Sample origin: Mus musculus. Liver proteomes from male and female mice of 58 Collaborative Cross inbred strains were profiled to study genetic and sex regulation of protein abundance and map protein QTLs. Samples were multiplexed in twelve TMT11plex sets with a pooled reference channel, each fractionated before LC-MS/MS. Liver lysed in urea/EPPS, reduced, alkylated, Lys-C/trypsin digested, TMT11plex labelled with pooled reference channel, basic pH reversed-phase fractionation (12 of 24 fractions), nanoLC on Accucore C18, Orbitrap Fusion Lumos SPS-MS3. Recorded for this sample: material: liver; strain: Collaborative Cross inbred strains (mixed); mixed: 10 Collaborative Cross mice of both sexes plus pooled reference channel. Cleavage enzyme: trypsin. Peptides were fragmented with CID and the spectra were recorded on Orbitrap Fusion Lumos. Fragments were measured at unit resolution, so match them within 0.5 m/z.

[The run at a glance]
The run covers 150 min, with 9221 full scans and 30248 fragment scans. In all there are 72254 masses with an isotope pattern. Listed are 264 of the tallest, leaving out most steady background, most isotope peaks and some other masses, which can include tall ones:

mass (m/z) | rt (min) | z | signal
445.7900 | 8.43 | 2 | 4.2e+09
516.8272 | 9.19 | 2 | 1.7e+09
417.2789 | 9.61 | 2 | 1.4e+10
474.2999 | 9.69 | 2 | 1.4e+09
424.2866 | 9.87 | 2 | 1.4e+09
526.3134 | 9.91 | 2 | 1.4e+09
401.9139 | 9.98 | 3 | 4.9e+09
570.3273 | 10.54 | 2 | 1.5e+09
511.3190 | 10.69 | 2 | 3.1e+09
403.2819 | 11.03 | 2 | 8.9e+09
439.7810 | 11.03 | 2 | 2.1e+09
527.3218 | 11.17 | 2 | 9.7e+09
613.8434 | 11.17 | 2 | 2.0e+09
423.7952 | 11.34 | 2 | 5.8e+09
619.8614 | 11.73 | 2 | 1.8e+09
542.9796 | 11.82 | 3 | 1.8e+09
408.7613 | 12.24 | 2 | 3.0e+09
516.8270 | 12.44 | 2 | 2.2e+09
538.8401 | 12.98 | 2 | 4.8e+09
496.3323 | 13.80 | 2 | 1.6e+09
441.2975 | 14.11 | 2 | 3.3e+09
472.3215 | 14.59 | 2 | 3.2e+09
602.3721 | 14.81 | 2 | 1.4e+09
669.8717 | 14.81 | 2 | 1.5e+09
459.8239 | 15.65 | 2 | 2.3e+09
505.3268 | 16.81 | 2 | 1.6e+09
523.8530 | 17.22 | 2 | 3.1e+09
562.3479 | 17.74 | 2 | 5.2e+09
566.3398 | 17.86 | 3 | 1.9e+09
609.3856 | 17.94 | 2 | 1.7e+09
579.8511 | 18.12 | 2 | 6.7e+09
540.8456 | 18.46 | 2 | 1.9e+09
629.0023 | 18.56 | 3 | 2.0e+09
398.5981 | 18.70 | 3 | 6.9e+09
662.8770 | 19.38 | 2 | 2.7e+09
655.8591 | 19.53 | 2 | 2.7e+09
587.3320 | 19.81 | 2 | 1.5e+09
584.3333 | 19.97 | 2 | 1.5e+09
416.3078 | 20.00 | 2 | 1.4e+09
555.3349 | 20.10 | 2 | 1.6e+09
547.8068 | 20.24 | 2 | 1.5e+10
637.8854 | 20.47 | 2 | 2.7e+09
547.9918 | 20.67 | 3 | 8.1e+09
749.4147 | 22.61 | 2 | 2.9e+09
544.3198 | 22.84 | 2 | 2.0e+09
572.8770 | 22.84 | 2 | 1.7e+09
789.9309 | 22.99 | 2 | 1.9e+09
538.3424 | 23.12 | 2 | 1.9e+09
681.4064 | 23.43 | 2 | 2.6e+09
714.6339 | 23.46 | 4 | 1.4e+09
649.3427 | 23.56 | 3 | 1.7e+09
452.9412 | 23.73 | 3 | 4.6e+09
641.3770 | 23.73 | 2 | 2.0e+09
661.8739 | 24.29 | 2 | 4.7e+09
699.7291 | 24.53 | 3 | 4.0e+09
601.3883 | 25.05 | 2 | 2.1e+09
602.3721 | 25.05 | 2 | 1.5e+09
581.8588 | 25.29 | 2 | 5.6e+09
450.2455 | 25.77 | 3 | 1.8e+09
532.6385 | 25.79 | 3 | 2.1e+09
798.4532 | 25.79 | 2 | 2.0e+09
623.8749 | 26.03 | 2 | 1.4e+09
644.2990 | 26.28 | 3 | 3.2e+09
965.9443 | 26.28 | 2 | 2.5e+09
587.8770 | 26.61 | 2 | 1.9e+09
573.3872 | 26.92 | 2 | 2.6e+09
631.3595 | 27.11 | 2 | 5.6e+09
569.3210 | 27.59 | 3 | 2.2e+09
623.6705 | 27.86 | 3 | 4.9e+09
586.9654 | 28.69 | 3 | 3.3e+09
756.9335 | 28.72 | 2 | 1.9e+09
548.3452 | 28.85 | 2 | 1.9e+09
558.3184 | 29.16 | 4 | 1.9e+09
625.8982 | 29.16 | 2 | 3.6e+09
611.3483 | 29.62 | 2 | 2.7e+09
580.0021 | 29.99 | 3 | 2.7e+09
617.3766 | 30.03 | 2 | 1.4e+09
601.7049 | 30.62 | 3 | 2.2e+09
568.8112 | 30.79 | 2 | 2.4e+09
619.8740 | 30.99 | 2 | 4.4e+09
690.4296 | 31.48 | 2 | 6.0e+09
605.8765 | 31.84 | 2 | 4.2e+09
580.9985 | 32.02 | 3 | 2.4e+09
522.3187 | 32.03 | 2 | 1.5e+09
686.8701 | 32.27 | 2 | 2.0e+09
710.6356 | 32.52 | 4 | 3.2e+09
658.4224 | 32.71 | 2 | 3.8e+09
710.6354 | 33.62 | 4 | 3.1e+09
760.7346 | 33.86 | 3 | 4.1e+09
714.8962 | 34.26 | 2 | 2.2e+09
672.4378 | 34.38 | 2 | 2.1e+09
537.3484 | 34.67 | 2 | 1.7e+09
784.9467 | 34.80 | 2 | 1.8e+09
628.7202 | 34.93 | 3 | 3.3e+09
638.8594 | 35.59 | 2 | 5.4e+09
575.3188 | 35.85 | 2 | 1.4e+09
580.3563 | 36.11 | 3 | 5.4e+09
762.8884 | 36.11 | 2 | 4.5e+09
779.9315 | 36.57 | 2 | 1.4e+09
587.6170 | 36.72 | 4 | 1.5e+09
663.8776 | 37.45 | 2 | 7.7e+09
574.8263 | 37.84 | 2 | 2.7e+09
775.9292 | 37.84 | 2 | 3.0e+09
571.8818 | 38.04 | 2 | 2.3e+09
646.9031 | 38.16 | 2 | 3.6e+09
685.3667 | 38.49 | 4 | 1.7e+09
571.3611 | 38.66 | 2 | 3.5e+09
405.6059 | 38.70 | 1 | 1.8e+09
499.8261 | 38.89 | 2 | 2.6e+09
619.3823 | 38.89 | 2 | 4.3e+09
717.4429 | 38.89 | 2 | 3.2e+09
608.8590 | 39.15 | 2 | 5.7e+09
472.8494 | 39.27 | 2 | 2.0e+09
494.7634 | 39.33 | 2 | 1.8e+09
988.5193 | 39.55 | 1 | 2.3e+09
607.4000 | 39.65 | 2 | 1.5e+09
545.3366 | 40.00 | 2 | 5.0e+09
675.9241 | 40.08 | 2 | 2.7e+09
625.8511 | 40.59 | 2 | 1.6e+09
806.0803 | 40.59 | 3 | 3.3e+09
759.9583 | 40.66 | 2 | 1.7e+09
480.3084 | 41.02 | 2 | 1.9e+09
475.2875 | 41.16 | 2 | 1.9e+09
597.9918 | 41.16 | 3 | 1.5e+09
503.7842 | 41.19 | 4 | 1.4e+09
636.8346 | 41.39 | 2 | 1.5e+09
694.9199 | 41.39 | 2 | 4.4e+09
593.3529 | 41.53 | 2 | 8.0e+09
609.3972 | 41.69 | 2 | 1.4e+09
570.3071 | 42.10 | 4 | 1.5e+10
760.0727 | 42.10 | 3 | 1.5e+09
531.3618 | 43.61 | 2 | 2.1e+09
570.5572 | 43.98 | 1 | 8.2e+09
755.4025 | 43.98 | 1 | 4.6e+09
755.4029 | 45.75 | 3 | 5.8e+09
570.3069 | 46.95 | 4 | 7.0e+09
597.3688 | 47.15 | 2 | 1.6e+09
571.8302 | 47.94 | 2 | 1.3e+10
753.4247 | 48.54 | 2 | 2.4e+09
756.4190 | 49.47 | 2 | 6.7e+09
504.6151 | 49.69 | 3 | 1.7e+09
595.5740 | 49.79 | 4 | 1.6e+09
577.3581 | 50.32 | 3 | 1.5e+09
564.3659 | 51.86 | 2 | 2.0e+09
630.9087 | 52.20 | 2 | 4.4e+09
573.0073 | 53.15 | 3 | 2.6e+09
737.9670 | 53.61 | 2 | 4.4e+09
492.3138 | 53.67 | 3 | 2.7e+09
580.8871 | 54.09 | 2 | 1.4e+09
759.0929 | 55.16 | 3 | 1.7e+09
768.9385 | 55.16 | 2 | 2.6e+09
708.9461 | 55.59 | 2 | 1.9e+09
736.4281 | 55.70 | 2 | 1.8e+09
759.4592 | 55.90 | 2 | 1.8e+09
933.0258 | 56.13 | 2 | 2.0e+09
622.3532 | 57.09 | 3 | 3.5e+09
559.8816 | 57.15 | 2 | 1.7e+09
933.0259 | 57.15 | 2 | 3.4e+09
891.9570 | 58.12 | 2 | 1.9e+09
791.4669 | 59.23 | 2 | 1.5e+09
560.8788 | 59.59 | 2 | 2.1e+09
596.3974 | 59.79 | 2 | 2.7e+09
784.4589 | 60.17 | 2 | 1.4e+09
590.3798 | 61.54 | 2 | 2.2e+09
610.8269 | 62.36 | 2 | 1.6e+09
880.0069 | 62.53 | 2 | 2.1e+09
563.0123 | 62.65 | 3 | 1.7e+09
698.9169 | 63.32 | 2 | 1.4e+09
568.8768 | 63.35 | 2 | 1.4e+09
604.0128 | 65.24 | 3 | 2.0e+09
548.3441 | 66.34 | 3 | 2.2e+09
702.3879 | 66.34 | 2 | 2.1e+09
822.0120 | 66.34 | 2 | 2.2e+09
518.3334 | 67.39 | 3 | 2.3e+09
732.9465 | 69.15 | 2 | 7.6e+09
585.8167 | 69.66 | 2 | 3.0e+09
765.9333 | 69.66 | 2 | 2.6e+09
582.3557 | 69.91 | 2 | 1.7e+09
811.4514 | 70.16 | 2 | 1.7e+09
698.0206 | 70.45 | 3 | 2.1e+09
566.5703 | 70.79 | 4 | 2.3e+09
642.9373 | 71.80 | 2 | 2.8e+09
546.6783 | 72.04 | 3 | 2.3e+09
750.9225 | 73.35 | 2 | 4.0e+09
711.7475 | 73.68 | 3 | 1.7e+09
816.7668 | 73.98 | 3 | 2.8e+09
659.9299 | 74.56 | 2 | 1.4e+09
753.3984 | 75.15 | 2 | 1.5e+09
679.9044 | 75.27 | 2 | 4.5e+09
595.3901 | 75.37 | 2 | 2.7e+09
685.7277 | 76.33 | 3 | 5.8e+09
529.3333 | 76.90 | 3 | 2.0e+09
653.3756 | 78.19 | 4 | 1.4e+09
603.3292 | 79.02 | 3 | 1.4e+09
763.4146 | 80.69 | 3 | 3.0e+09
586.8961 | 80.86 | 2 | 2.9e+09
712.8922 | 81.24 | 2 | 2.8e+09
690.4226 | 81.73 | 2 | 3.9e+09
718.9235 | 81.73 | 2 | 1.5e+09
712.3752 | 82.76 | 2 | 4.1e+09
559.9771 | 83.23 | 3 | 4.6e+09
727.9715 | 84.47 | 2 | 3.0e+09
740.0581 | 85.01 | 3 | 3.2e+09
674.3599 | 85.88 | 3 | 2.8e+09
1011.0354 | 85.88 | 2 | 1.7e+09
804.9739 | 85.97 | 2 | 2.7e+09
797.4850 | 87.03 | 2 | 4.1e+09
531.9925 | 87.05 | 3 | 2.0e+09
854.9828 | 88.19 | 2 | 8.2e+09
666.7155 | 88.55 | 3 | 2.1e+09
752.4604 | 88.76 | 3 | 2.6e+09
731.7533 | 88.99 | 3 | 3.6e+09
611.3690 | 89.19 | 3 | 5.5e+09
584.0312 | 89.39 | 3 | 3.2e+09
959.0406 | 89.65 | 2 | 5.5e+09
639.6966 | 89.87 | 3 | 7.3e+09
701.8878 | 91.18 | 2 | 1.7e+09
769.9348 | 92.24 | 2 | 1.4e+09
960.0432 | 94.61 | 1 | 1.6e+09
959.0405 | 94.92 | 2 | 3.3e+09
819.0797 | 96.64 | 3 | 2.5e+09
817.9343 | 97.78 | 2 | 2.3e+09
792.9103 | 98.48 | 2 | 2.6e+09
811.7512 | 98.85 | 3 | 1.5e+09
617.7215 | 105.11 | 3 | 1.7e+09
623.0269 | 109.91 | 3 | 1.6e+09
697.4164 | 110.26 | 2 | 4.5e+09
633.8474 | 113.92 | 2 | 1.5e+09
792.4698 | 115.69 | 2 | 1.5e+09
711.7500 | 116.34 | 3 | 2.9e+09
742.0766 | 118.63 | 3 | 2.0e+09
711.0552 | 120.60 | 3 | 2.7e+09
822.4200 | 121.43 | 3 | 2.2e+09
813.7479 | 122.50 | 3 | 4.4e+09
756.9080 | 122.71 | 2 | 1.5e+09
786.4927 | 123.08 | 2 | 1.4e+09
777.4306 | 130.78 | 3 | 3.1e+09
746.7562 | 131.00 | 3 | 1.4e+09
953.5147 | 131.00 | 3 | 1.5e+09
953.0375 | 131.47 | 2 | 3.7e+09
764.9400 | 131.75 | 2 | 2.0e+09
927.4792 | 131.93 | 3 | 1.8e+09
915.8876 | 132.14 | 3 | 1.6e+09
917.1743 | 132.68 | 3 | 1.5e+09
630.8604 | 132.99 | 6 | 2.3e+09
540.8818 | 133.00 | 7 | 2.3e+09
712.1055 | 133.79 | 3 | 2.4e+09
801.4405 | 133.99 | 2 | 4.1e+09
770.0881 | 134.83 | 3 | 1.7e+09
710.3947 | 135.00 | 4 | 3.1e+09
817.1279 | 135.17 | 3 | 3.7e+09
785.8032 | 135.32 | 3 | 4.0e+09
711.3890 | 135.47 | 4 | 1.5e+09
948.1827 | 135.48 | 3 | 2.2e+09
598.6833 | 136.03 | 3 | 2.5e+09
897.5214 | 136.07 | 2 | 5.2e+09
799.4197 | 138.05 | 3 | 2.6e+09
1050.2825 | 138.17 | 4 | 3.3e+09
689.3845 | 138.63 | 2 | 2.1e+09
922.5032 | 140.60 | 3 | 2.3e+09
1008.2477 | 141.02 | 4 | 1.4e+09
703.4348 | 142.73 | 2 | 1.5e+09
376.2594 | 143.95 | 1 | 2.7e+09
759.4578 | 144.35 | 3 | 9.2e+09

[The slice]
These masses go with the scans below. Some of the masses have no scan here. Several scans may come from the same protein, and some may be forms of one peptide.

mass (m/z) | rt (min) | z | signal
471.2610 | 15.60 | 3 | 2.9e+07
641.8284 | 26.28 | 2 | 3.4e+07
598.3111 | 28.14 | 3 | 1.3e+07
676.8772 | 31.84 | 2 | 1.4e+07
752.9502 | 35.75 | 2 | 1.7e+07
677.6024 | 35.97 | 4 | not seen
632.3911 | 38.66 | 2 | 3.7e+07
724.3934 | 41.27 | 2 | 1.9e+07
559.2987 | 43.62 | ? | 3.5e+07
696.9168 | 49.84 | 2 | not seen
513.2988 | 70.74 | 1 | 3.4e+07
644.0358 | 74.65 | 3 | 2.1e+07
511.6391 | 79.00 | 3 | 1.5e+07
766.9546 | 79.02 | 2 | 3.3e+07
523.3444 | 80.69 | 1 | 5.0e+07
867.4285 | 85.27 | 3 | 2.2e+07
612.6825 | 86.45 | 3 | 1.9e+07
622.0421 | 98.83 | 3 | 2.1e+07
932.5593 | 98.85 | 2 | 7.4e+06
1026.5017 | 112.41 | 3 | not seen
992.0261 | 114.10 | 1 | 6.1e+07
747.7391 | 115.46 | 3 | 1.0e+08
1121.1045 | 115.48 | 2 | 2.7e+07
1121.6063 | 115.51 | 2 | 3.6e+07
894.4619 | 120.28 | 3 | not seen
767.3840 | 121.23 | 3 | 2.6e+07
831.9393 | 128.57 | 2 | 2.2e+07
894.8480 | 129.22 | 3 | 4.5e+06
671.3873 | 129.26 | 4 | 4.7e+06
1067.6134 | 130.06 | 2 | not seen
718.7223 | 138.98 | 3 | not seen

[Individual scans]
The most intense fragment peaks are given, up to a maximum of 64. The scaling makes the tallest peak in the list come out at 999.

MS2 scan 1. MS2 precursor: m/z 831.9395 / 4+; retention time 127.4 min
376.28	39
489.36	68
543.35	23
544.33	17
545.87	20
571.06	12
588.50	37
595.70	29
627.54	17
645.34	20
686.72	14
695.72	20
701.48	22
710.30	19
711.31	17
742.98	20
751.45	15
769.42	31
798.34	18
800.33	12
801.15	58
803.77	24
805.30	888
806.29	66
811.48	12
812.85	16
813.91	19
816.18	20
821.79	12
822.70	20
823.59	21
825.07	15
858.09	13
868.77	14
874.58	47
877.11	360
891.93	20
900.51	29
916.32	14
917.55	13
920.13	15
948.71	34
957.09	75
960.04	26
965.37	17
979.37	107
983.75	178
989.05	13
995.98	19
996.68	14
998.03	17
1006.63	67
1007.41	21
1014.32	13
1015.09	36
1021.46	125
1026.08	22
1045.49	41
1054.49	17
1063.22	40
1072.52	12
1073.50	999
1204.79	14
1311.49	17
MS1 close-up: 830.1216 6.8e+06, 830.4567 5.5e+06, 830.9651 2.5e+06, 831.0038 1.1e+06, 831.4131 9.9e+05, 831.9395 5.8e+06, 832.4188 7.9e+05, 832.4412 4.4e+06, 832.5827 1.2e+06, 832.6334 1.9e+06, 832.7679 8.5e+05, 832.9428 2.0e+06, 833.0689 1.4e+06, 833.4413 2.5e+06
Annotated peaks: none
Possible peptides: none found

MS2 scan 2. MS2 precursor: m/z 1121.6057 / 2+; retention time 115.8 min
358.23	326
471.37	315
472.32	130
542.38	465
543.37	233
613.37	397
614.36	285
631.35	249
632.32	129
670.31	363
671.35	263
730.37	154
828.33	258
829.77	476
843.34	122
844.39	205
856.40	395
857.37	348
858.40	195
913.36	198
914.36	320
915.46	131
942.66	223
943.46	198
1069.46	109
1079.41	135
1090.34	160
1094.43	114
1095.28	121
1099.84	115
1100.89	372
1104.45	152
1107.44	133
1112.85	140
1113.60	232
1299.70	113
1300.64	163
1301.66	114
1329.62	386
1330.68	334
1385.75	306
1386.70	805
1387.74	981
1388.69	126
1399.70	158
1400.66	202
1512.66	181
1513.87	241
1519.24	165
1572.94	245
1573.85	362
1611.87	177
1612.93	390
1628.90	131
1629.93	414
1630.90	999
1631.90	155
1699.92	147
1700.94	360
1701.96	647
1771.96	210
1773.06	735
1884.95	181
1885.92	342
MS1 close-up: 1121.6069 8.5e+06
Annotated peaks:
* 631.35 = y6
* 730.37 = y7 +V
* 1385.75 = y13
* 1628.90 = y15 +GW
* 1699.92 = y16 +A
* 358.23 = b1 +[TMT6plex]-Q
* 471.37 = b2 +L
* 542.38 = b3 +A
* 613.37 = b4 +A
* 670.31 = b5 +G
* 856.40 = b6 +W
* 913.36 = b7 +G
* 1299.70 = b10 +PC[Carbamidomethyl]E
* 1611.87 = y15-NH3
* 942.66 = y9 or y18++
* 472.32 = b2 isotope
* 632.32 = y6 isotope
Possible peptides:
#1 [TMT6plex]-QLAAGWGPC[Carbamidomethyl]EVLVSNALAR at M+1 | 0.75
#2 [TMT6plex]-QLAAGWGPC[Carbamidomethyl]EVLVSN[Deamidated]ALAR | 0.25
Deamidation and a 13C precursor both add about 1 Da.
Source protein: Lysosomal alpha-mannosidase (Man2b1, O09159)

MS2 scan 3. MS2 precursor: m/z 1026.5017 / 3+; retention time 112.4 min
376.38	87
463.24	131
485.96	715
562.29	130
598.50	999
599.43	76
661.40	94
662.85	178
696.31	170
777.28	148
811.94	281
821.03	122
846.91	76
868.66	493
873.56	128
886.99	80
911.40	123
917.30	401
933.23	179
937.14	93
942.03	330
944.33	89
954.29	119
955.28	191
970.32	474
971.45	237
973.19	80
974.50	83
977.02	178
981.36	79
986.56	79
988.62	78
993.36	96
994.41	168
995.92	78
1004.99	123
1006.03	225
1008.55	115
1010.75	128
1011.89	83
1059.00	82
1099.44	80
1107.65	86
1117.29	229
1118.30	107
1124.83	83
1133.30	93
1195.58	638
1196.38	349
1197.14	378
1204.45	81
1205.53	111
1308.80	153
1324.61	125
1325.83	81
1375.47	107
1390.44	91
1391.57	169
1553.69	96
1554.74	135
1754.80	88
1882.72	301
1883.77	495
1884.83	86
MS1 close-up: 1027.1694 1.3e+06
Annotated peaks:
* 376.38 = y1 +K[TMT6plex]
* 463.24 = y2 +S
* 562.29 = y3 +V
* 661.40 = y4 +V
* 873.56 = y6 +PD
* 970.32 = y7 +P
* 485.96 = y7++
* 1195.58 = y9 +PQ
* 598.50 = y9++
* 1324.61 = y10 +E
* 662.85 = y10++
* 954.29 = b5
* 1117.29 = b6 +Y
* 1204.45 = b7 +S
* 1390.44 = b9 +GE
* 1553.69 = b10 +Y
* 777.28 = b10++
* 821.03 = b11++ +S
* 1882.72 = b13 +LE
* 942.03 = b13++
* 1099.44 = b6-H2O
* 811.94 = b11-H2O++
* 868.66 = b12-H2O++
* 971.45 = y7 isotope
* 1118.30 = b6 isotope
Possible peptides:
#1 [TMT6plex]-WYDMEYSGEYSLEPQPPDVVSK[TMT6plex] | 0.99
Source protein: CCAAT/enhancer-binding protein zeta (Cebpz, P53569)

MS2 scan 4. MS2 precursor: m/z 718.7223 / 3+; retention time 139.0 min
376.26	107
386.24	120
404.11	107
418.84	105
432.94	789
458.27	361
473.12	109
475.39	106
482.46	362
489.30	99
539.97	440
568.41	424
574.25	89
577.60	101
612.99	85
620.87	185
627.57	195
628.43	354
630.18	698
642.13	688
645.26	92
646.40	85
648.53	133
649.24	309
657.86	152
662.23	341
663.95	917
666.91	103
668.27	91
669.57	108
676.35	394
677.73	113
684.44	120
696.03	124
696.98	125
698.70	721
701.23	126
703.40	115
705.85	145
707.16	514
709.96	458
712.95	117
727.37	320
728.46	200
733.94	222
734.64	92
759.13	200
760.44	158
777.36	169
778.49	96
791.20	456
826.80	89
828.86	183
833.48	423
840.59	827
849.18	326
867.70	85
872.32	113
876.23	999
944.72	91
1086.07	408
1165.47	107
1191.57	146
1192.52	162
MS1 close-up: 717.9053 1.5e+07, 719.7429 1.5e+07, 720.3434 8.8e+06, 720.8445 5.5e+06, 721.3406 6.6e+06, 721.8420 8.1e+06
Annotated peaks:
* 404.11 = y3 +HTF
* 475.39 = y4 +A
* 574.25 = y5 +V
* 872.32 = y8 +IAN
* 1191.57 = y11 +DGF
* 849.18 = y16++
* 458.27 = b2 +[TMT6plex]-ID
* 628.43 = b4 +LG
* 727.37 = b5 +V
* 432.94 = b6++ +H
* 482.46 = b7++ +V
* 539.97 = b8++ +D
* 568.41 = b9++ +G
* 642.13 = b10++ +F
* 698.70 = b11++ +I
* 733.94 = b12++ +A
* 791.20 = b13++ +N
* 840.59 = b14++ +V
* 876.23 = b15++ +A
* 944.72 = b16++ +H
* 630.18 = b16+++
* 663.95 = b17+++ +T
* 712.95 = p-H2O+++
Possible peptides:
#1 [TMT6plex]-IDLGVHVDGFIANVAHTF | 0.99
Source protein: Proliferation-associated protein 2G4 (Pa2g4, P50580)

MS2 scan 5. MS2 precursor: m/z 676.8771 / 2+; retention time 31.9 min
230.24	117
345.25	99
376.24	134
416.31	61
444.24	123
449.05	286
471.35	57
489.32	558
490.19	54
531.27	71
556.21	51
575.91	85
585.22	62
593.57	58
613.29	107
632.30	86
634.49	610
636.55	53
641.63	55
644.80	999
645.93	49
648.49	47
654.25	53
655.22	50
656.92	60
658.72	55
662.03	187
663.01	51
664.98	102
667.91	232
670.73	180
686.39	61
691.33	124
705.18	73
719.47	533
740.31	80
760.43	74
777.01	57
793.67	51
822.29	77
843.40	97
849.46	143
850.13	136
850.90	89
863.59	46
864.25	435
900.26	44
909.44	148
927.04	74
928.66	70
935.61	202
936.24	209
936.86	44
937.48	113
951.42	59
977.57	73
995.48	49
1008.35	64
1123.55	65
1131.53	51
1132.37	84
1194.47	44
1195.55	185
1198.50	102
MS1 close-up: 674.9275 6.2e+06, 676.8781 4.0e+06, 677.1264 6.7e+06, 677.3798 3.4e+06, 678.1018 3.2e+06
Annotated peaks:
* 376.24 = y1 +K[TMT6plex]
* 489.32 = y2 +L
* 691.33 = y4 +SD
* 909.44 = y6 +SM
* 345.25 = b1 +[TMT6plex]-D
* 444.24 = b2 +V
* 531.27 = b3 +S
* 864.25 = b6 +MSD
* 977.57 = b7 +L
* 471.35 = y2-H2O
* 416.31 = a2
* 667.91 = p-H2O++
* 490.19 = y2 isotope
Possible peptides:
#1 [TMT6plex]-DVSMSDLK[TMT6plex] | 0.75
#2 anything else | 0.25
Source protein: Exocyst complex component 6B (Exoc6b, A6H5Z3), if the peptide is right

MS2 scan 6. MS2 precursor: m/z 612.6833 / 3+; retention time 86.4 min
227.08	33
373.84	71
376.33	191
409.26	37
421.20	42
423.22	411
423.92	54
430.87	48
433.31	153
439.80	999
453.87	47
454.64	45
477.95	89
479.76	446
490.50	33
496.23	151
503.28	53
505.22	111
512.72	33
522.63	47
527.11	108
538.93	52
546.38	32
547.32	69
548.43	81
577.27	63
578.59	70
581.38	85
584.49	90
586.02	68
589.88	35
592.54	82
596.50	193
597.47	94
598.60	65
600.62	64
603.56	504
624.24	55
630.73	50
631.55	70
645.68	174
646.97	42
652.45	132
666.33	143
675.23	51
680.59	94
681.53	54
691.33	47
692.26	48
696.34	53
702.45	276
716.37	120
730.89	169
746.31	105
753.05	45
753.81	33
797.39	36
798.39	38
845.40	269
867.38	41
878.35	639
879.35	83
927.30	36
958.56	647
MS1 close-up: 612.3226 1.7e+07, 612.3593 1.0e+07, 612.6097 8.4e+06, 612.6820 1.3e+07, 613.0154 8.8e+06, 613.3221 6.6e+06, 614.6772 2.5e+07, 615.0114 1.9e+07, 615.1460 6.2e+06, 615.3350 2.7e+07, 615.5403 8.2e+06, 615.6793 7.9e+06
Annotated peaks:
* 376.33 = y1 +K[TMT6plex]
* 652.45 = y3 +FE
* 878.35 = y5 +PE
* 439.80 = y5++
* 496.23 = y6++ +L
* 581.38 = y8++ +AV
* 675.23 = b4
* 746.31 = b5 +A
* 845.40 = b6 +V
* 423.22 = b6++
* 958.56 = b7 +L
* 479.76 = b7++
* 505.22 = y2 or b2
* 666.33 = y10++ or b10++
* 730.89 = b11++ or y11++
* 879.35 = y5 isotope
Possible peptides:
#1 [TMT6plex]-M[Oxidation]QLGAVLPEFEK[TMT6plex] | 0.99
Source protein: Solute carrier family 25 member 16 (Slc25a16, Q8C0K5)

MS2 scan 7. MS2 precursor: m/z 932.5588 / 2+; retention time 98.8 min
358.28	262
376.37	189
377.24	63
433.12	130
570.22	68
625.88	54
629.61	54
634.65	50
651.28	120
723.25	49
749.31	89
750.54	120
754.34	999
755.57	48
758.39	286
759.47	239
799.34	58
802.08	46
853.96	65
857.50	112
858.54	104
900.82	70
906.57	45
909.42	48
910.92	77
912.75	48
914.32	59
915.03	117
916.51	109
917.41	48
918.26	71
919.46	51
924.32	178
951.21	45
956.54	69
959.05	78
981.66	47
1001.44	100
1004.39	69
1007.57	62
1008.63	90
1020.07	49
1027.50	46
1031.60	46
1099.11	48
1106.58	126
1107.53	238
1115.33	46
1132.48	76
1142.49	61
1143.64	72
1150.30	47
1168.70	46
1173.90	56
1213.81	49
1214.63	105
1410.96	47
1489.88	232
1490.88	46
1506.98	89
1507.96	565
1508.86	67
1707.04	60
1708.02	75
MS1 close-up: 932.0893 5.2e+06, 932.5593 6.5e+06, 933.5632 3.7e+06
Annotated peaks:
* 376.37 = y1 +K[TMT6plex]
* 758.39 = y5
* 857.50 = y6 +V
* 956.54 = y7 +V
* 1213.81 = y9 +AW
* 1506.98 = y12 +PPV
* 754.34 = y12++
* 358.28 = b1 +[TMT6plex]-Q
* 651.28 = b4 +PPV
* 1007.57 = b7 +AWV
* 1106.58 = b8 +V
* 1489.88 = y12-NH3
* 377.24 = y1 isotope
* 1490.88 = y12-NH3 isotope
Possible peptides:
#1 [TMT6plex]-QPPVAWVVPVADK[TMT6plex] | 0.99
Source protein: Epidermal growth factor receptor substrate 15-like 1 (Eps15l1, Q60902)

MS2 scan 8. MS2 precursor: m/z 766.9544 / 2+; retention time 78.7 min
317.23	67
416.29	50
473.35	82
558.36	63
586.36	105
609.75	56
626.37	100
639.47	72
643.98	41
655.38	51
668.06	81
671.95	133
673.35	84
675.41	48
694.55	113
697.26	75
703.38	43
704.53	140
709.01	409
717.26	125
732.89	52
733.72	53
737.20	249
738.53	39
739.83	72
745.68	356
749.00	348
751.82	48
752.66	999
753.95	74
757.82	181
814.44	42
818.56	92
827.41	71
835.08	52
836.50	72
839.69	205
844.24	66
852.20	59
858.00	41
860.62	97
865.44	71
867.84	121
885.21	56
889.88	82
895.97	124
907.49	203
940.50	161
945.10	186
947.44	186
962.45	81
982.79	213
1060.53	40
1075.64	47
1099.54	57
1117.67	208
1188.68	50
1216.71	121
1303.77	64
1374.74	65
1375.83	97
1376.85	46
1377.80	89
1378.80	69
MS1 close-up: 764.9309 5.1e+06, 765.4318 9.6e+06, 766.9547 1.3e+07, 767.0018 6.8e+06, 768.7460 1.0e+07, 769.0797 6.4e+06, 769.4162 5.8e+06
Annotated peaks:
* 626.37 = y6
* 860.62 = y8 +YA
* 947.44 = y9 +S
* 1060.53 = y10 +L
* 1117.67 = y11 +G
* 1216.71 = y12 +V
* 317.23 = b1 +[TMT6plex]-S
* 416.29 = b2 +V
* 473.35 = b3 +G
* 586.36 = b4 +L
* 673.35 = b5 +S
* 836.50 = b6 +Y
* 907.49 = b7 +A
* 1075.64 = b9 +PA
* 1188.68 = b10 +L
* 1099.54 = y11-H2O
* 655.38 = b5-H2O
* 558.36 = a4
* 757.82 = p-H2O++
Possible peptides:
#1 [TMT6plex]-SVGLSYAPALLGR | 0.99
Source protein: Solute carrier family 25 member 16 (Slc25a16, Q8C0K5)

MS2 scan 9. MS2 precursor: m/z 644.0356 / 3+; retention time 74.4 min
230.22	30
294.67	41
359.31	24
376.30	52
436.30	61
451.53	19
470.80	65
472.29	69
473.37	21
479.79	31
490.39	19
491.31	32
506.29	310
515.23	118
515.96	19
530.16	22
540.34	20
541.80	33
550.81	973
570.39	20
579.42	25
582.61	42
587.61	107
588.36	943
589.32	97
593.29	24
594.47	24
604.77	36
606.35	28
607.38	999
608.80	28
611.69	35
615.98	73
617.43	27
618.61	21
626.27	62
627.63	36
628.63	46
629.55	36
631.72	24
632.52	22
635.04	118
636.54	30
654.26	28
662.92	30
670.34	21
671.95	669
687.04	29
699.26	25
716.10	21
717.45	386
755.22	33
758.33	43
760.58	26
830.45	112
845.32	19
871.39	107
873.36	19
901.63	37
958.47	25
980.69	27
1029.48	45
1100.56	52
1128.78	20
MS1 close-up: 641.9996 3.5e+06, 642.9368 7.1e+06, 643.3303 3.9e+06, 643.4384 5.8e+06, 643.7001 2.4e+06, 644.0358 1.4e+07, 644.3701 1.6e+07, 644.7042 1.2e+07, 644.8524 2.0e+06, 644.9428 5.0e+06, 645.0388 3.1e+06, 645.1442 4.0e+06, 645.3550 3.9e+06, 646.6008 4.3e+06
Annotated peaks:
* 376.30 = y1 +K[TMT6plex]
* 491.31 = y2 +D
* 588.36 = y3 +P
* 717.45 = y4 +E
* 830.45 = y5 +I
* 901.63 = y6 +A
* 687.04 = y11++
* 758.33 = b5
* 871.39 = b6 +I
* 958.47 = b7 +S
* 479.79 = b7++
* 1029.48 = b8 +A
* 515.23 = b8++
* 1100.56 = b9 +A
* 550.81 = b9++
* 607.38 = b10++ +I
* 671.95 = b11++ +E
* 570.39 = y3-H2O
* 540.34 = b3-H2O
* 506.29 = b8-H2O++
* 589.32 = y3 isotope
Possible peptides:
#1 [TMT6plex]-EAQSLISAAIEPDK[TMT6plex] | 0.99
Source protein: Serine and arginine-rich splicing factor 11 (Srsf11, E9Q6E5)

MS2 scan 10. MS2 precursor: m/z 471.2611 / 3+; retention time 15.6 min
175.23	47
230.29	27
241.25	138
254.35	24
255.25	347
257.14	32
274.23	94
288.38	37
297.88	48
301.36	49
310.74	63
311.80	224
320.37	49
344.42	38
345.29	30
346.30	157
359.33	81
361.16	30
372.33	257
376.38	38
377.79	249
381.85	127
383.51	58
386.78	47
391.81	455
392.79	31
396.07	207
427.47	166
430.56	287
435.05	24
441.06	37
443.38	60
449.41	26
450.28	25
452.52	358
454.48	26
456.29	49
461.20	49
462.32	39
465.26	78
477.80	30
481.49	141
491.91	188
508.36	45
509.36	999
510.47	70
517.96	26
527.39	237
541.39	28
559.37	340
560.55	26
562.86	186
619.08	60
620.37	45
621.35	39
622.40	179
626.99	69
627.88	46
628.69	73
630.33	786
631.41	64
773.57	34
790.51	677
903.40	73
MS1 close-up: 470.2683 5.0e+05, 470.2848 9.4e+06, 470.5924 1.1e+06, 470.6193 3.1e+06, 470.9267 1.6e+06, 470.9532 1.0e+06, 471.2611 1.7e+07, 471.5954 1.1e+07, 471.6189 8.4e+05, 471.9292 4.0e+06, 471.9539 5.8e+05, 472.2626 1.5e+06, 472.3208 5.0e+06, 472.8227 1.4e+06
Annotated peaks:
* 175.23 = y1 +R
* 288.38 = y2 +L
* 359.33 = y3 +A
* 559.37 = y5 +EA
* 630.33 = y6 +A
* 790.51 = y7 +C[Carbamidomethyl]
* 396.07 = y7++
* 452.52 = y8++ +L
* 301.36 = b1 +[TMT6plex]-A
* 372.33 = b2 +A
* 509.36 = b3 +H
* 255.25 = b3++
* 622.40 = b4 +L
* 311.80 = b4++
* 391.81 = b5++ +C[Carbamidomethyl]
* 427.47 = b6++ +A
* 491.91 = b7++ +E
* 527.39 = b8++ +A
* 562.86 = b9++ +A
* 541.39 = y5-H2O
* 510.47 = b3 isotope
* 560.55 = y5 isotope
* 631.41 = y6 isotope
Possible peptides:
#1 [TMT6plex]-AAHLC[Carbamidomethyl]AEAALR | 0.99
Source protein: Proliferation-associated protein 2G4 (Pa2g4, P50580)

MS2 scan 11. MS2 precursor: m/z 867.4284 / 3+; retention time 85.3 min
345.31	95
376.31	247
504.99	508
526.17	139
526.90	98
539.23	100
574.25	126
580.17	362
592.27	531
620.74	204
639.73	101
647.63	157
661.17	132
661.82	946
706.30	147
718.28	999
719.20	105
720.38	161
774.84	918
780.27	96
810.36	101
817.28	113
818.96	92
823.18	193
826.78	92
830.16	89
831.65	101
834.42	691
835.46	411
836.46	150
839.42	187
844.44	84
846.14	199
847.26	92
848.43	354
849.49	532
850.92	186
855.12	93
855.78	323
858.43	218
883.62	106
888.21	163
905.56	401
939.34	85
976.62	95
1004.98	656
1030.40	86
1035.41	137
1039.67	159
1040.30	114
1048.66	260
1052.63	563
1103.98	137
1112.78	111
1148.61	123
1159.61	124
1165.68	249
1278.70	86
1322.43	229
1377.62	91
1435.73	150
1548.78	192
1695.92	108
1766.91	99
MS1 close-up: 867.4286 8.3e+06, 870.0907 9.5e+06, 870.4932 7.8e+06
Annotated peaks:
* 376.31 = y1 +K[TMT6plex]
* 592.27 = y3 +SE
* 720.38 = y4 +Q
* 834.42 = y5 +N
* 905.56 = y6 +A
* 1052.63 = y7 +F
* 526.90 = y7++
* 1165.68 = y8 +L
* 1278.70 = y9 +L
* 639.73 = y9++
* 345.31 = b1 +[TMT6plex]-D
* 504.99 = b7++
* 1159.61 = b8 +C[Trioxidation]
* 580.17 = b8++
* 661.82 = b9++ +Y
* 1435.73 = b10 +L
* 718.28 = b10++
* 1548.78 = b11 +L
* 774.84 = b11++
* 1695.92 = b12 +F
* 848.43 = b12++
* 1766.91 = b13 +A
* 1004.98 = b15++ +NQ
* 1048.66 = b16++ +S
* 1148.61 = y8-NH3
* 888.21 = y13-H2O++
* 539.23 = b3-NH3
* 839.42 = b12-H2O++
* 1039.67 = b16-H2O++
* 1103.98 = b17-H2O++
* 835.46 = y5 isotope
Possible peptides:
#1 [TMT6plex]-DPNDHTVC[Trioxidation]YLLFANQSEK[TMT6plex] | 0.45
#2 anything else | 0.55
Source protein: NADH-cytochrome b5 reductase 3 (Cyb5r3, Q9DCN2), if the peptide is right

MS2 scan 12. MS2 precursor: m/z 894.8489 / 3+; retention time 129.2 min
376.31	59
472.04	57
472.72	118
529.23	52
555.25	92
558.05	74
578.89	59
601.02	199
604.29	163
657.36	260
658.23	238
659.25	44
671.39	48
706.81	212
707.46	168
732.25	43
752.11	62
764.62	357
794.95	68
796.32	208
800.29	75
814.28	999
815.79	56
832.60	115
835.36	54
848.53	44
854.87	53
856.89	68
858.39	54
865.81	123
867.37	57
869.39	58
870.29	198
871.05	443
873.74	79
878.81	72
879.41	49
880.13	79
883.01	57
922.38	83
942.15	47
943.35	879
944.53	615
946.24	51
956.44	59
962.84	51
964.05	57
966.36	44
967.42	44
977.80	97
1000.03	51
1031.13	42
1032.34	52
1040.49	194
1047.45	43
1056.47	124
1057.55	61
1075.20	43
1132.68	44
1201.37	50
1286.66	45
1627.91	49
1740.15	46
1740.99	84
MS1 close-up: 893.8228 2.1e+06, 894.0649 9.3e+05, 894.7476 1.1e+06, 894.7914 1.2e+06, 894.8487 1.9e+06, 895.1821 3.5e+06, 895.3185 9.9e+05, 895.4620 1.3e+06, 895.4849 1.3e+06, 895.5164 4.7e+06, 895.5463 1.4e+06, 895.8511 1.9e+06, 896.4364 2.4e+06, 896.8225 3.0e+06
Annotated peaks:
* 376.31 = y1 +K[TMT6plex]
* 604.29 = y3 +PM
* 732.25 = y4 +Q
* 943.35 = y6 +PN
* 472.72 = y6++
* 1056.47 = y7 +L
* 962.84 = y15++
* 558.05 = b3 +[TMT6plex]-TNI
* 671.39 = b4 +L
* 601.02 = b9++
* 657.36 = b10++ +I
* 706.81 = b11++ +V
* 764.62 = b12++ +D
* 814.28 = b13++ +V
* 870.29 = b14++ +L
* 1040.49 = b17++ +PNQ
* 956.44 = b7-NH3
* 1031.13 = b17-H2O++
* 944.53 = y6 isotope
* 1057.55 = y7 isotope
Possible peptides:
#1 [TMT6plex]-TNILSSQQVIVDVLPNQPMK[TMT6plex] | 0.90
Source protein: Structural maintenance of chromosomes flexible hinge domain-containing protein 1 (Smchd1, Q6P5D8)

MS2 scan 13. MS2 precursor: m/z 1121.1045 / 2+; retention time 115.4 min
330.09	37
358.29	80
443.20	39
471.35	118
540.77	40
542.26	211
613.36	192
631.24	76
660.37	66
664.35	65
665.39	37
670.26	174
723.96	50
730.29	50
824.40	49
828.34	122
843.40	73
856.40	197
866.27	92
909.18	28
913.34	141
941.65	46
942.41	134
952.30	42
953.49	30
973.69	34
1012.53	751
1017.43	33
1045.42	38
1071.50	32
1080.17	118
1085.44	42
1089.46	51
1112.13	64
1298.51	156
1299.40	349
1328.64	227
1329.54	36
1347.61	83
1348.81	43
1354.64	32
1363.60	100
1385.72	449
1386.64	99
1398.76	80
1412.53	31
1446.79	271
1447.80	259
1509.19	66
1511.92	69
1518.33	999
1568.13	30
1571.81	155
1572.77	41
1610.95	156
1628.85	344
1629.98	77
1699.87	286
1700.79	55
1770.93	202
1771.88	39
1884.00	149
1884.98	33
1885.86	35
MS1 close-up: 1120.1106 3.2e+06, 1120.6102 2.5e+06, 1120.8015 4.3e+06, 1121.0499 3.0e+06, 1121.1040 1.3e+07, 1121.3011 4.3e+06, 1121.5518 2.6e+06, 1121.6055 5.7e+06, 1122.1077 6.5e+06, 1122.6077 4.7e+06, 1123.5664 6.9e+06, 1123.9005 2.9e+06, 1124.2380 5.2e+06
Annotated peaks:
* 631.24 = y6
* 730.29 = y7 +V
* 843.40 = y8 +L
* 1071.50 = y10 +EV
* 1328.64 = y12 +PC[Carbamidomethyl]
* 1385.72 = y13 +G
* 1571.81 = y14 +W
* 1628.85 = y15 +G
* 1699.87 = y16 +A
* 1770.93 = y17 +A
* 1884.00 = y18 +L
* 358.29 = b1 +[TMT6plex]-Q
* 471.35 = b2 +L
* 542.26 = b3 +A
* 613.36 = b4 +A
* 670.26 = b5 +G
* 856.40 = b6 +W
* 913.34 = b7 +G
* 1398.76 = b11
* 1511.92 = b12 +L
* 1610.95 = b13 +V
* 330.09 = a1
* 443.20 = a2
* 828.34 = a6
* 942.41 = y9 or y18++
* 1112.13 = p-H2O++
* 1329.54 = y12 isotope
* 1386.64 = y13 isotope
* 1572.77 = y14 isotope
* 1629.98 = y15 isotope
* 1700.79 = y16 isotope
* 1771.88 = y17 isotope
* 1884.98 = y18 isotope
Possible peptides:
#1 [TMT6plex]-QLAAGWGPC[Carbamidomethyl]EVLVSNALAR | 0.99
Source protein: Lysosomal alpha-mannosidase (Man2b1, O09159)

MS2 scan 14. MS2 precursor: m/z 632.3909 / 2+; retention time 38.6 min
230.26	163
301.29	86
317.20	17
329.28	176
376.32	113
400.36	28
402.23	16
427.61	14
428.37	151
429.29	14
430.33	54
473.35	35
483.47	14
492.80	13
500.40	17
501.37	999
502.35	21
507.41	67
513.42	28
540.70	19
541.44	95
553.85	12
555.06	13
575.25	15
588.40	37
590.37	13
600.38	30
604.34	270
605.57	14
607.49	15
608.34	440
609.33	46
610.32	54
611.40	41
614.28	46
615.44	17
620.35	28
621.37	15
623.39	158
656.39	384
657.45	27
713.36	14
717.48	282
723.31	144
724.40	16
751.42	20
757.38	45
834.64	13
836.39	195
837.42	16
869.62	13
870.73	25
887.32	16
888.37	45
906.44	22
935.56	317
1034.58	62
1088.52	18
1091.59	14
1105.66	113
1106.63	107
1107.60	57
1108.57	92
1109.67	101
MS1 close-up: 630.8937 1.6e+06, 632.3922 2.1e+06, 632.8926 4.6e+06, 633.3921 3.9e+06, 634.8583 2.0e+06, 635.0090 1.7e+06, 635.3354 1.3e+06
Annotated peaks:
* 376.32 = y1 +K[TMT6plex]
* 507.41 = y2 +M
* 608.34 = y3 +T
* 723.31 = y4 +D
* 836.39 = y5 +L
* 935.56 = y6 +V
* 329.28 = b1 +[TMT6plex]-V
* 428.37 = b2 +V
* 541.44 = b3 +L
* 656.39 = b4 +D
* 757.38 = b5 +T
* 301.29 = a1
* 400.36 = a2
* 513.42 = a3
* 623.39 = p-H2O++
* 429.29 = b2 isotope
* 609.33 = y3 isotope
* 657.45 = b4 isotope
* 724.40 = y4 isotope
* 837.42 = y5 isotope
Possible peptides:
#1 [TMT6plex]-VVLDTMK[TMT6plex] | 0.99
Source protein: KRR1 small subunit processome component homolog (Krr1, Q8BGA5)

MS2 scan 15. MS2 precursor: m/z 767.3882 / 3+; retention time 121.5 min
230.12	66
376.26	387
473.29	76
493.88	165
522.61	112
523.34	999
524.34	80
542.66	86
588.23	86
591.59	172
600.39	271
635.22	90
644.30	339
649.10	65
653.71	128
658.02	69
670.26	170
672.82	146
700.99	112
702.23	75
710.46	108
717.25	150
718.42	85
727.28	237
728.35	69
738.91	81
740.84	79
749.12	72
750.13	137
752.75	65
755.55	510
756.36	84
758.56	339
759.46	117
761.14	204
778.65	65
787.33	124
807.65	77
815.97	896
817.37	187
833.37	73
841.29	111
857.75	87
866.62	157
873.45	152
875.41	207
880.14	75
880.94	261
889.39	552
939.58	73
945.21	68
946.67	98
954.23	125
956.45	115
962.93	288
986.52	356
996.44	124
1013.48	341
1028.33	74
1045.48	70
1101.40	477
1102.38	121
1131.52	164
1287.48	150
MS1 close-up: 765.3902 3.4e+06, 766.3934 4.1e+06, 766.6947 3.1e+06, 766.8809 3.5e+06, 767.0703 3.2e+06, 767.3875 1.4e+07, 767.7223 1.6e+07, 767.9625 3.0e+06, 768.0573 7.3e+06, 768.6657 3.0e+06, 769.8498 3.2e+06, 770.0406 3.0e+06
Annotated peaks:
* 376.26 = y1 +K[TMT6plex]
* 523.34 = y2 +F
* 670.26 = y3 +F
* 727.28 = y4 +G
* 841.29 = y5 +N
* 956.45 = y6 +D
* 1013.48 = y7 +G
* 600.39 = y8++ +W
* 658.02 = y9++ +D
* 873.45 = b6
* 986.52 = b7 +L
* 493.88 = b7++
* 1101.40 = b8 +D
* 1287.48 = b9 +W
* 644.30 = b9++
* 672.82 = b10++ +G
* 787.33 = b12++ +DN
* 815.97 = b13++ +G
* 889.39 = b14++ +F
* 962.93 = b15++ +F
* 710.46 = y4-NH3
* 939.58 = y6-NH3
* 996.44 = y7-NH3
* 524.34 = y2 isotope
* 728.35 = y4 isotope
* 1102.38 = b8 isotope
Possible peptides:
#1 [TMT6plex]-AANSWNLDWGDNGFFK[TMT6plex] | 0.99
Source protein: Cathepsin B (Ctsb, P10605)

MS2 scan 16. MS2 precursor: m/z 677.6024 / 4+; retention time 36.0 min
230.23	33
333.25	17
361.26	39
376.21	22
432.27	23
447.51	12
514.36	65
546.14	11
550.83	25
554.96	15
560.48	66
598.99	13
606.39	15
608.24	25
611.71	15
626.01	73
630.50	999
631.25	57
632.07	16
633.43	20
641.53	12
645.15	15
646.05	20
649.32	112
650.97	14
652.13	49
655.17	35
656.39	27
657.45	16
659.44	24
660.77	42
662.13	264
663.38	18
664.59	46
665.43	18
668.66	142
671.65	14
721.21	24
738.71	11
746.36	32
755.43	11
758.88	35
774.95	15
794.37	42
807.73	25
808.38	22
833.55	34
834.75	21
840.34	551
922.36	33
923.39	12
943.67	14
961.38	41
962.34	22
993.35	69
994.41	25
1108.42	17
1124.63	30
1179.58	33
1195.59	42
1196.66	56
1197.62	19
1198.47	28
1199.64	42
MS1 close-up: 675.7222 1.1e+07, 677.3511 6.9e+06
Annotated peaks: none
Possible peptides: unidentified

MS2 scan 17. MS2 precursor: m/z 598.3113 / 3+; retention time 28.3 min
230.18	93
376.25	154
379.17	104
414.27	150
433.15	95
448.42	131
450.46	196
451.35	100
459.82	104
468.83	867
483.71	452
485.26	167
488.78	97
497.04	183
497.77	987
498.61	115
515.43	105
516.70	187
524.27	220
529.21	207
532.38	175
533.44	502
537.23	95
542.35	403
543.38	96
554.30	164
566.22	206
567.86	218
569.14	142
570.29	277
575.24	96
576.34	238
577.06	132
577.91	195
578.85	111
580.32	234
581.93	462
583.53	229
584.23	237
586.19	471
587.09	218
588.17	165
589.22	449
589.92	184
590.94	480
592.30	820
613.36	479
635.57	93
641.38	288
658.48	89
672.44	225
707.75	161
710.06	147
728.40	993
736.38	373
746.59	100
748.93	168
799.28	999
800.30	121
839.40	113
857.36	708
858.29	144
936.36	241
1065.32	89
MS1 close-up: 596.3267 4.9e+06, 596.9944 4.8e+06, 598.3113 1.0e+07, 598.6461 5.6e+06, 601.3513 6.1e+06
Annotated peaks:
* 379.17 = y3 +GFR
* 613.36 = y5 +YA
* 799.28 = y7 +AD
* 936.36 = y8 +H
* 468.83 = y8++
* 577.06 = y10++ +SE
* 414.27 = b2 +[TMT6plex]-AL
* 542.35 = b3 +Q
* 641.38 = b4 +V
* 857.36 = b6 +SE
* 497.77 = b7++ +H
* 590.94 = b9++ +AD
* 672.44 = b10++ +Y
* 707.75 = b11++ +A
* 736.38 = b12++ +G
* 433.15 = y4-NH3
* 839.40 = b6-H2O
* 488.78 = b7-H2O++
* 581.93 = b9-H2O++
* 533.44 = b8++ or y9++
* 728.40 = b5 or y6
* 592.30 = p-H2O+++
* 543.38 = b3 isotope
* 800.30 = y7 isotope
* 858.29 = b6 isotope
Possible peptides:
#1 [TMT6plex]-ALQVSEHADYAGFR | 0.99
Source protein: Structural maintenance of chromosomes flexible hinge domain-containing protein 1 (Smchd1, Q6P5D8)

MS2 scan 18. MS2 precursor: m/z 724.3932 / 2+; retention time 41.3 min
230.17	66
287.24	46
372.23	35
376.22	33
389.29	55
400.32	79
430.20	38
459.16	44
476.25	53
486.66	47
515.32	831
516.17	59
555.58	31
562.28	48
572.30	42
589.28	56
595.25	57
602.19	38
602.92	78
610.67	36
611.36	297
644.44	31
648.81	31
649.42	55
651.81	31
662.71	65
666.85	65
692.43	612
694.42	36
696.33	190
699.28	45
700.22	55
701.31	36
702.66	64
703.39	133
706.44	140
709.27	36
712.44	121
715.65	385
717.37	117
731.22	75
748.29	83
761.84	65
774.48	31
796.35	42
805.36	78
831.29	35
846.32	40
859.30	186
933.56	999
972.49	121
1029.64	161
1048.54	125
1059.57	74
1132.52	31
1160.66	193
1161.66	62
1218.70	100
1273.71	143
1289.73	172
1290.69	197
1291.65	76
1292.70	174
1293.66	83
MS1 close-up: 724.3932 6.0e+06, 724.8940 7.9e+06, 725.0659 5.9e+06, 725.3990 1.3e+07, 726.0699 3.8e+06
Annotated peaks:
* 476.25 = y4
* 717.37 = y6 +QL
* 933.56 = y8 +SE
* 1048.54 = y9 +D
* 287.24 = b1 +[TMT6plex]-G
* 400.32 = b2 +L
* 515.32 = b3 +D
* 972.49 = b7
* 1029.64 = b8 +G
* 1160.66 = b9 +M
* 1273.71 = b10 +L
* 372.23 = a2
* 703.39 = a5
* 715.65 = p-H2O++
* 516.17 = b3 isotope
Possible peptides:
#1 [TMT6plex]-GLDSEQLGMLR | 0.99
Source protein: Signal transducer and activator of transcription 2 (Stat2, Q9WVL2)

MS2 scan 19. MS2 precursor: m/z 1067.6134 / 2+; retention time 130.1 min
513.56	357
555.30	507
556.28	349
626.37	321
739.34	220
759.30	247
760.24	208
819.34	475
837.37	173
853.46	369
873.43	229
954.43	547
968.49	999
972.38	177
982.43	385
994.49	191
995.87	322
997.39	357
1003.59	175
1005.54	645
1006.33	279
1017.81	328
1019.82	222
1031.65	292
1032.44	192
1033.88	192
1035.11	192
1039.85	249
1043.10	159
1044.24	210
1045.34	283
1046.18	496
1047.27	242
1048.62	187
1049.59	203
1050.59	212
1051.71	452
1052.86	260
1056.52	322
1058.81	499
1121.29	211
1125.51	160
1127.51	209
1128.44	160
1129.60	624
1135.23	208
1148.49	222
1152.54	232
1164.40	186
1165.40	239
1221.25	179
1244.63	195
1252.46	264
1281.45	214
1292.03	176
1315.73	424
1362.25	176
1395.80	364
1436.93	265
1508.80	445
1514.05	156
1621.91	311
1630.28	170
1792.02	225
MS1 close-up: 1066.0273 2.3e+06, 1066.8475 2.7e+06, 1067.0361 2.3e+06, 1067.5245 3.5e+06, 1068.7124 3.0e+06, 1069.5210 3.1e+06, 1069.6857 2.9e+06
Annotated peaks:
* 819.34 = y6
* 1005.54 = y8 +GE
* 1152.54 = y9 +F
* 1281.45 = y10 +E
* 1395.80 = y11 +N
* 1508.80 = y12 +L
* 1621.91 = y13 +I
* 1792.02 = y15 +AV
* 513.56 = b3 +[TMT6plex]-IAV
* 626.37 = b4 +I
* 739.34 = b5 +L
* 853.46 = b6 +N
* 982.43 = b7 +E
* 1129.60 = b8 +F
* 1315.73 = b10 +GE
* 1058.81 = p-H2O++
Possible peptides:
#1 [TMT6plex]-IAVILNEFGEGSAVEK[TMT6plex] | 0.99
Source protein: Zinc-regulated GTPase metalloprotein activator 1 (Zng1, Q8VEH6)

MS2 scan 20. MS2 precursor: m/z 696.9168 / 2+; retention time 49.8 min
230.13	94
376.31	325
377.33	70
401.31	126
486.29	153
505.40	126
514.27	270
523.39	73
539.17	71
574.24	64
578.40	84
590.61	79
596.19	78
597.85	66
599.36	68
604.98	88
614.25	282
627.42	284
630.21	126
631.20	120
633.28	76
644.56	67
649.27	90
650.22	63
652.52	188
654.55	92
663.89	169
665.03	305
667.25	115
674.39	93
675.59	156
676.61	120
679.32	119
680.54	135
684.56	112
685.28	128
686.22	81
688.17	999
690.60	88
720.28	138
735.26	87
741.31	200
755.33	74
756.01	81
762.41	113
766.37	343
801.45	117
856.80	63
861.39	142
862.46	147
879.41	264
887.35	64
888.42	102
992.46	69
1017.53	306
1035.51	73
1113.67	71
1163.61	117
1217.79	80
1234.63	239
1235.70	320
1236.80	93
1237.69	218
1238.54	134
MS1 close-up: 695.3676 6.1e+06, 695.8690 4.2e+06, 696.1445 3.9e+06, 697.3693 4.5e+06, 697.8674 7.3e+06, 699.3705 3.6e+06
Annotated peaks:
* 376.31 = y1 +K[TMT6plex]
* 505.40 = y2 +E
* 652.52 = y3 +F
* 766.37 = y4 +N
* 879.41 = y5 +I
* 992.46 = y6 +L
* 401.31 = b2 +[TMT6plex]-GN
* 514.27 = b3 +L
* 627.42 = b4 +I
* 741.31 = b5 +N
* 888.42 = b6 +F
* 1017.53 = b7 +E
* 861.39 = y5-H2O
* 862.46 = y5-NH3
* 486.29 = a3
* 599.36 = a4
* 688.17 = p-H2O++
* 377.33 = y1 isotope
Possible peptides:
#1 [TMT6plex]-GNLINFEK[TMT6plex] | 0.99
Source protein: Ral guanine nucleotide dissociation stimulator-like 3 (Rgl3, Q3UYI5)

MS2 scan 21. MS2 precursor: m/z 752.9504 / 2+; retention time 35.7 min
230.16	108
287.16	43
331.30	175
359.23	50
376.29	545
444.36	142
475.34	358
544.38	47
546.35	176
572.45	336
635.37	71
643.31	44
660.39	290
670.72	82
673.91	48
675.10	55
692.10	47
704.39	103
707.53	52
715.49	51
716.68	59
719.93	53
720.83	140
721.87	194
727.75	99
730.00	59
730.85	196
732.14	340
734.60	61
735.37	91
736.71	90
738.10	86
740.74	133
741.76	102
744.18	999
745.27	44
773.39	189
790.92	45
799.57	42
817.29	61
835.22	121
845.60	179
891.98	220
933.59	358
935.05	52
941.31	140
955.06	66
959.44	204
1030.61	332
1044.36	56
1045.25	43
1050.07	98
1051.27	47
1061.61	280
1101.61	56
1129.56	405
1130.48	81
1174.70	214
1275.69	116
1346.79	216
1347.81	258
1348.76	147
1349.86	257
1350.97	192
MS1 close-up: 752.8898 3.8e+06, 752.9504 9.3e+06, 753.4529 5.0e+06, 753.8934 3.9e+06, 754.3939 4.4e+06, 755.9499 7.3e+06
Annotated peaks:
* 376.29 = y1 +K[TMT6plex]
* 475.34 = y2 +V
* 546.35 = y3 +A
* 660.39 = y4 +N
* 773.39 = y5 +L
* 933.59 = y6 +C[Carbamidomethyl]
* 1061.61 = y7 +Q
* 1174.70 = y8 +L
* 331.30 = b1 +[TMT6plex]-T
* 444.36 = b2 +L
* 572.45 = b3 +Q
* 845.60 = b5 +C[Carbamidomethyl]L
* 959.44 = b6 +N
* 1030.61 = b7 +A
* 1129.56 = b8 +V
* 359.23 = y1-NH3
* 715.49 = b4-NH3
* 544.38 = a3
* 704.39 = a4
* 1101.61 = a8
* 744.18 = p-H2O++
* 1130.48 = b8 isotope
Possible peptides:
#1 [TMT6plex]-TLQC[Carbamidomethyl]LNAVK[TMT6plex] | 0.99
Source protein: Nucleoporin NUP188 (Nup188, Q6ZQH8)

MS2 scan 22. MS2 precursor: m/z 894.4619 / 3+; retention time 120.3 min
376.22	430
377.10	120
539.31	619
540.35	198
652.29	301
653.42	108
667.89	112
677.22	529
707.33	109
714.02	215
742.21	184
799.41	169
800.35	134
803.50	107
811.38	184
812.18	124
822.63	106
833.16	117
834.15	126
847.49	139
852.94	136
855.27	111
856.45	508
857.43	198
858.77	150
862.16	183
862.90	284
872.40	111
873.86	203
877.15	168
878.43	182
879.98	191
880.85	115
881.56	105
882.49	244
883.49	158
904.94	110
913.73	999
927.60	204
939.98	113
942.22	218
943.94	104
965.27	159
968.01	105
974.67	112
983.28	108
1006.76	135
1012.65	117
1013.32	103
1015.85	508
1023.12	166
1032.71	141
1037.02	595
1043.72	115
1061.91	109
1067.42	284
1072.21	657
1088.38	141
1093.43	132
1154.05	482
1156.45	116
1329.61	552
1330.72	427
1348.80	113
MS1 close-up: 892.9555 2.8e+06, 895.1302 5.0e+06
Annotated peaks:
* 376.22 = y1 +K[TMT6plex]
* 539.31 = y2 +Y
* 652.29 = y3 +L
* 799.41 = y4 +F
* 856.45 = y5 +G
* 927.60 = y6 +A
* 1156.45 = y8 +DN
* 677.22 = y10++ +PV
* 811.38 = b5
* 882.49 = b6 +A
* 1329.61 = b10
* 714.02 = b11++ +P
* 913.73 = b15++
* 942.22 = b16++ +G
* 1015.85 = b17++ +F
* 1072.21 = b18++ +L
* 1154.05 = b19++ +Y
* 377.10 = y1 isotope
* 540.35 = y2 isotope
* 653.42 = y3 isotope
* 812.18 = b5 isotope
* 857.43 = y5 isotope
* 883.49 = b6 isotope
* 1330.72 = b10 isotope
Possible peptides:
#1 [TMT6plex]-SLAFYATC[Carbamidomethyl]DAPVDNAGFLYK[TMT6plex] | 0.99
Source protein: Sesquipedalian-1 (Pheta1, Q8BH49)

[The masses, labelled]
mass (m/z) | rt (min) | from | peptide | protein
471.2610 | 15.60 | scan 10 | [TMT6plex]-AAHLC[Carbamidomethyl]AEAALR | Pa2g4
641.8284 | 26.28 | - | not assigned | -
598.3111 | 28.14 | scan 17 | [TMT6plex]-ALQVSEHADYAGFR | Smchd1
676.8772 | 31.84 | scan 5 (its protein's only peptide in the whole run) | [TMT6plex]-DVSMSDLK[TMT6plex] (uncertain) | Exoc6b, if the peptide is right (rests on one peptide)
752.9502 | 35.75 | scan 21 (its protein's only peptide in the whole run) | [TMT6plex]-TLQC[Carbamidomethyl]LNAVK[TMT6plex] | Nup188 (rests on one peptide)
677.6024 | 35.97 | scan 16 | not assigned | -
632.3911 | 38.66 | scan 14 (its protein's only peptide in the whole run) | [TMT6plex]-VVLDTMK[TMT6plex] | Krr1 (rests on one peptide)
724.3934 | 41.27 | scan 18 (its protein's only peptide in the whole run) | [TMT6plex]-GLDSEQLGMLR | Stat2 (rests on one peptide)
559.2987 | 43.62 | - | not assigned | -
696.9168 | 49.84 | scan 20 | [TMT6plex]-GNLINFEK[TMT6plex] | Rgl3
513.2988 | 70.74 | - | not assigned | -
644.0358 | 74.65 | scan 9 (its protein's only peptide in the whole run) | [TMT6plex]-EAQSLISAAIEPDK[TMT6plex] | Srsf11 (rests on one peptide)
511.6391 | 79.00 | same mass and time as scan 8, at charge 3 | [TMT6plex]-SVGLSYAPALLGR | Slc25a16
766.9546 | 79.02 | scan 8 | [TMT6plex]-SVGLSYAPALLGR | Slc25a16
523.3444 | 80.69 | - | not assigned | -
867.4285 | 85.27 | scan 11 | [TMT6plex]-DPNDHTVC[Trioxidation]YLLFANQSEK[TMT6plex] (only a guess) | Cyb5r3, if the peptide is right
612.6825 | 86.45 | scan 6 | [TMT6plex]-M[Oxidation]QLGAVLPEFEK[TMT6plex] | Slc25a16
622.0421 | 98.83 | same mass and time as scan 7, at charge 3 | [TMT6plex]-QPPVAWVVPVADK[TMT6plex] | Eps15l1
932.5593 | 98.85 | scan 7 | [TMT6plex]-QPPVAWVVPVADK[TMT6plex] | Eps15l1
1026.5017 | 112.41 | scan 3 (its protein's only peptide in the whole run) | [TMT6plex]-WYDMEYSGEYSLEPQPPDVVSK[TMT6plex] | Cebpz (rests on one peptide)
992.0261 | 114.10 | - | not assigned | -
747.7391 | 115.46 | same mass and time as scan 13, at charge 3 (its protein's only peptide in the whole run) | [TMT6plex]-QLAAGWGPC[Carbamidomethyl]EVLVSNALAR | Man2b1 (rests on one peptide)
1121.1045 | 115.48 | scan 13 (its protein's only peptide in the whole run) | [TMT6plex]-QLAAGWGPC[Carbamidomethyl]EVLVSNALAR | Man2b1 (rests on one peptide)
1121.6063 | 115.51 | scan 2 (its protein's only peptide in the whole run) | [TMT6plex]-QLAAGWGPC[Carbamidomethyl]EVLVSNALAR at M+1 (uncertain) | Man2b1 (rests on one peptide)
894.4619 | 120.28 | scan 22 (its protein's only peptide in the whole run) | [TMT6plex]-SLAFYATC[Carbamidomethyl]DAPVDNAGFLYK[TMT6plex] | Pheta1 (rests on one peptide)
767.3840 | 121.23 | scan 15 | [TMT6plex]-AANSWNLDWGDNGFFK[TMT6plex] | Ctsb
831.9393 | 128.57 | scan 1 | not assigned | -
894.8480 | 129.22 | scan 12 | [TMT6plex]-TNILSSQQVIVDVLPNQPMK[TMT6plex] | Smchd1
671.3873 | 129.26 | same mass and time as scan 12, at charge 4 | [TMT6plex]-TNILSSQQVIVDVLPNQPMK[TMT6plex] | Smchd1
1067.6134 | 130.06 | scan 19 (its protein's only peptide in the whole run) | [TMT6plex]-IAVILNEFGEGSAVEK[TMT6plex] | Zng1 (rests on one peptide)
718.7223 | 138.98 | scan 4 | [TMT6plex]-IDLGVHVDGFIANVAHTF | Pa2g4

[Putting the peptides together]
- Scans 4 and 10: 2 peptides of Proliferation-associated protein 2G4 (Pa2g4, P50580). These scans cover residues 108-125 and 145-155 of its 394 residues.
- Scans 6 and 8: 2 peptides of Solute carrier family 25 member 16 (Slc25a16, Q8C0K5). These scans cover residues 215-227 and 268-279 of its 332 residues.
- Scans 12 and 17: 2 peptides of Structural maintenance of chromosomes flexible hinge domain-containing protein 1 (Smchd1, Q6P5D8). These scans cover residues 44-57 and 1472-1491 of its 2007 residues.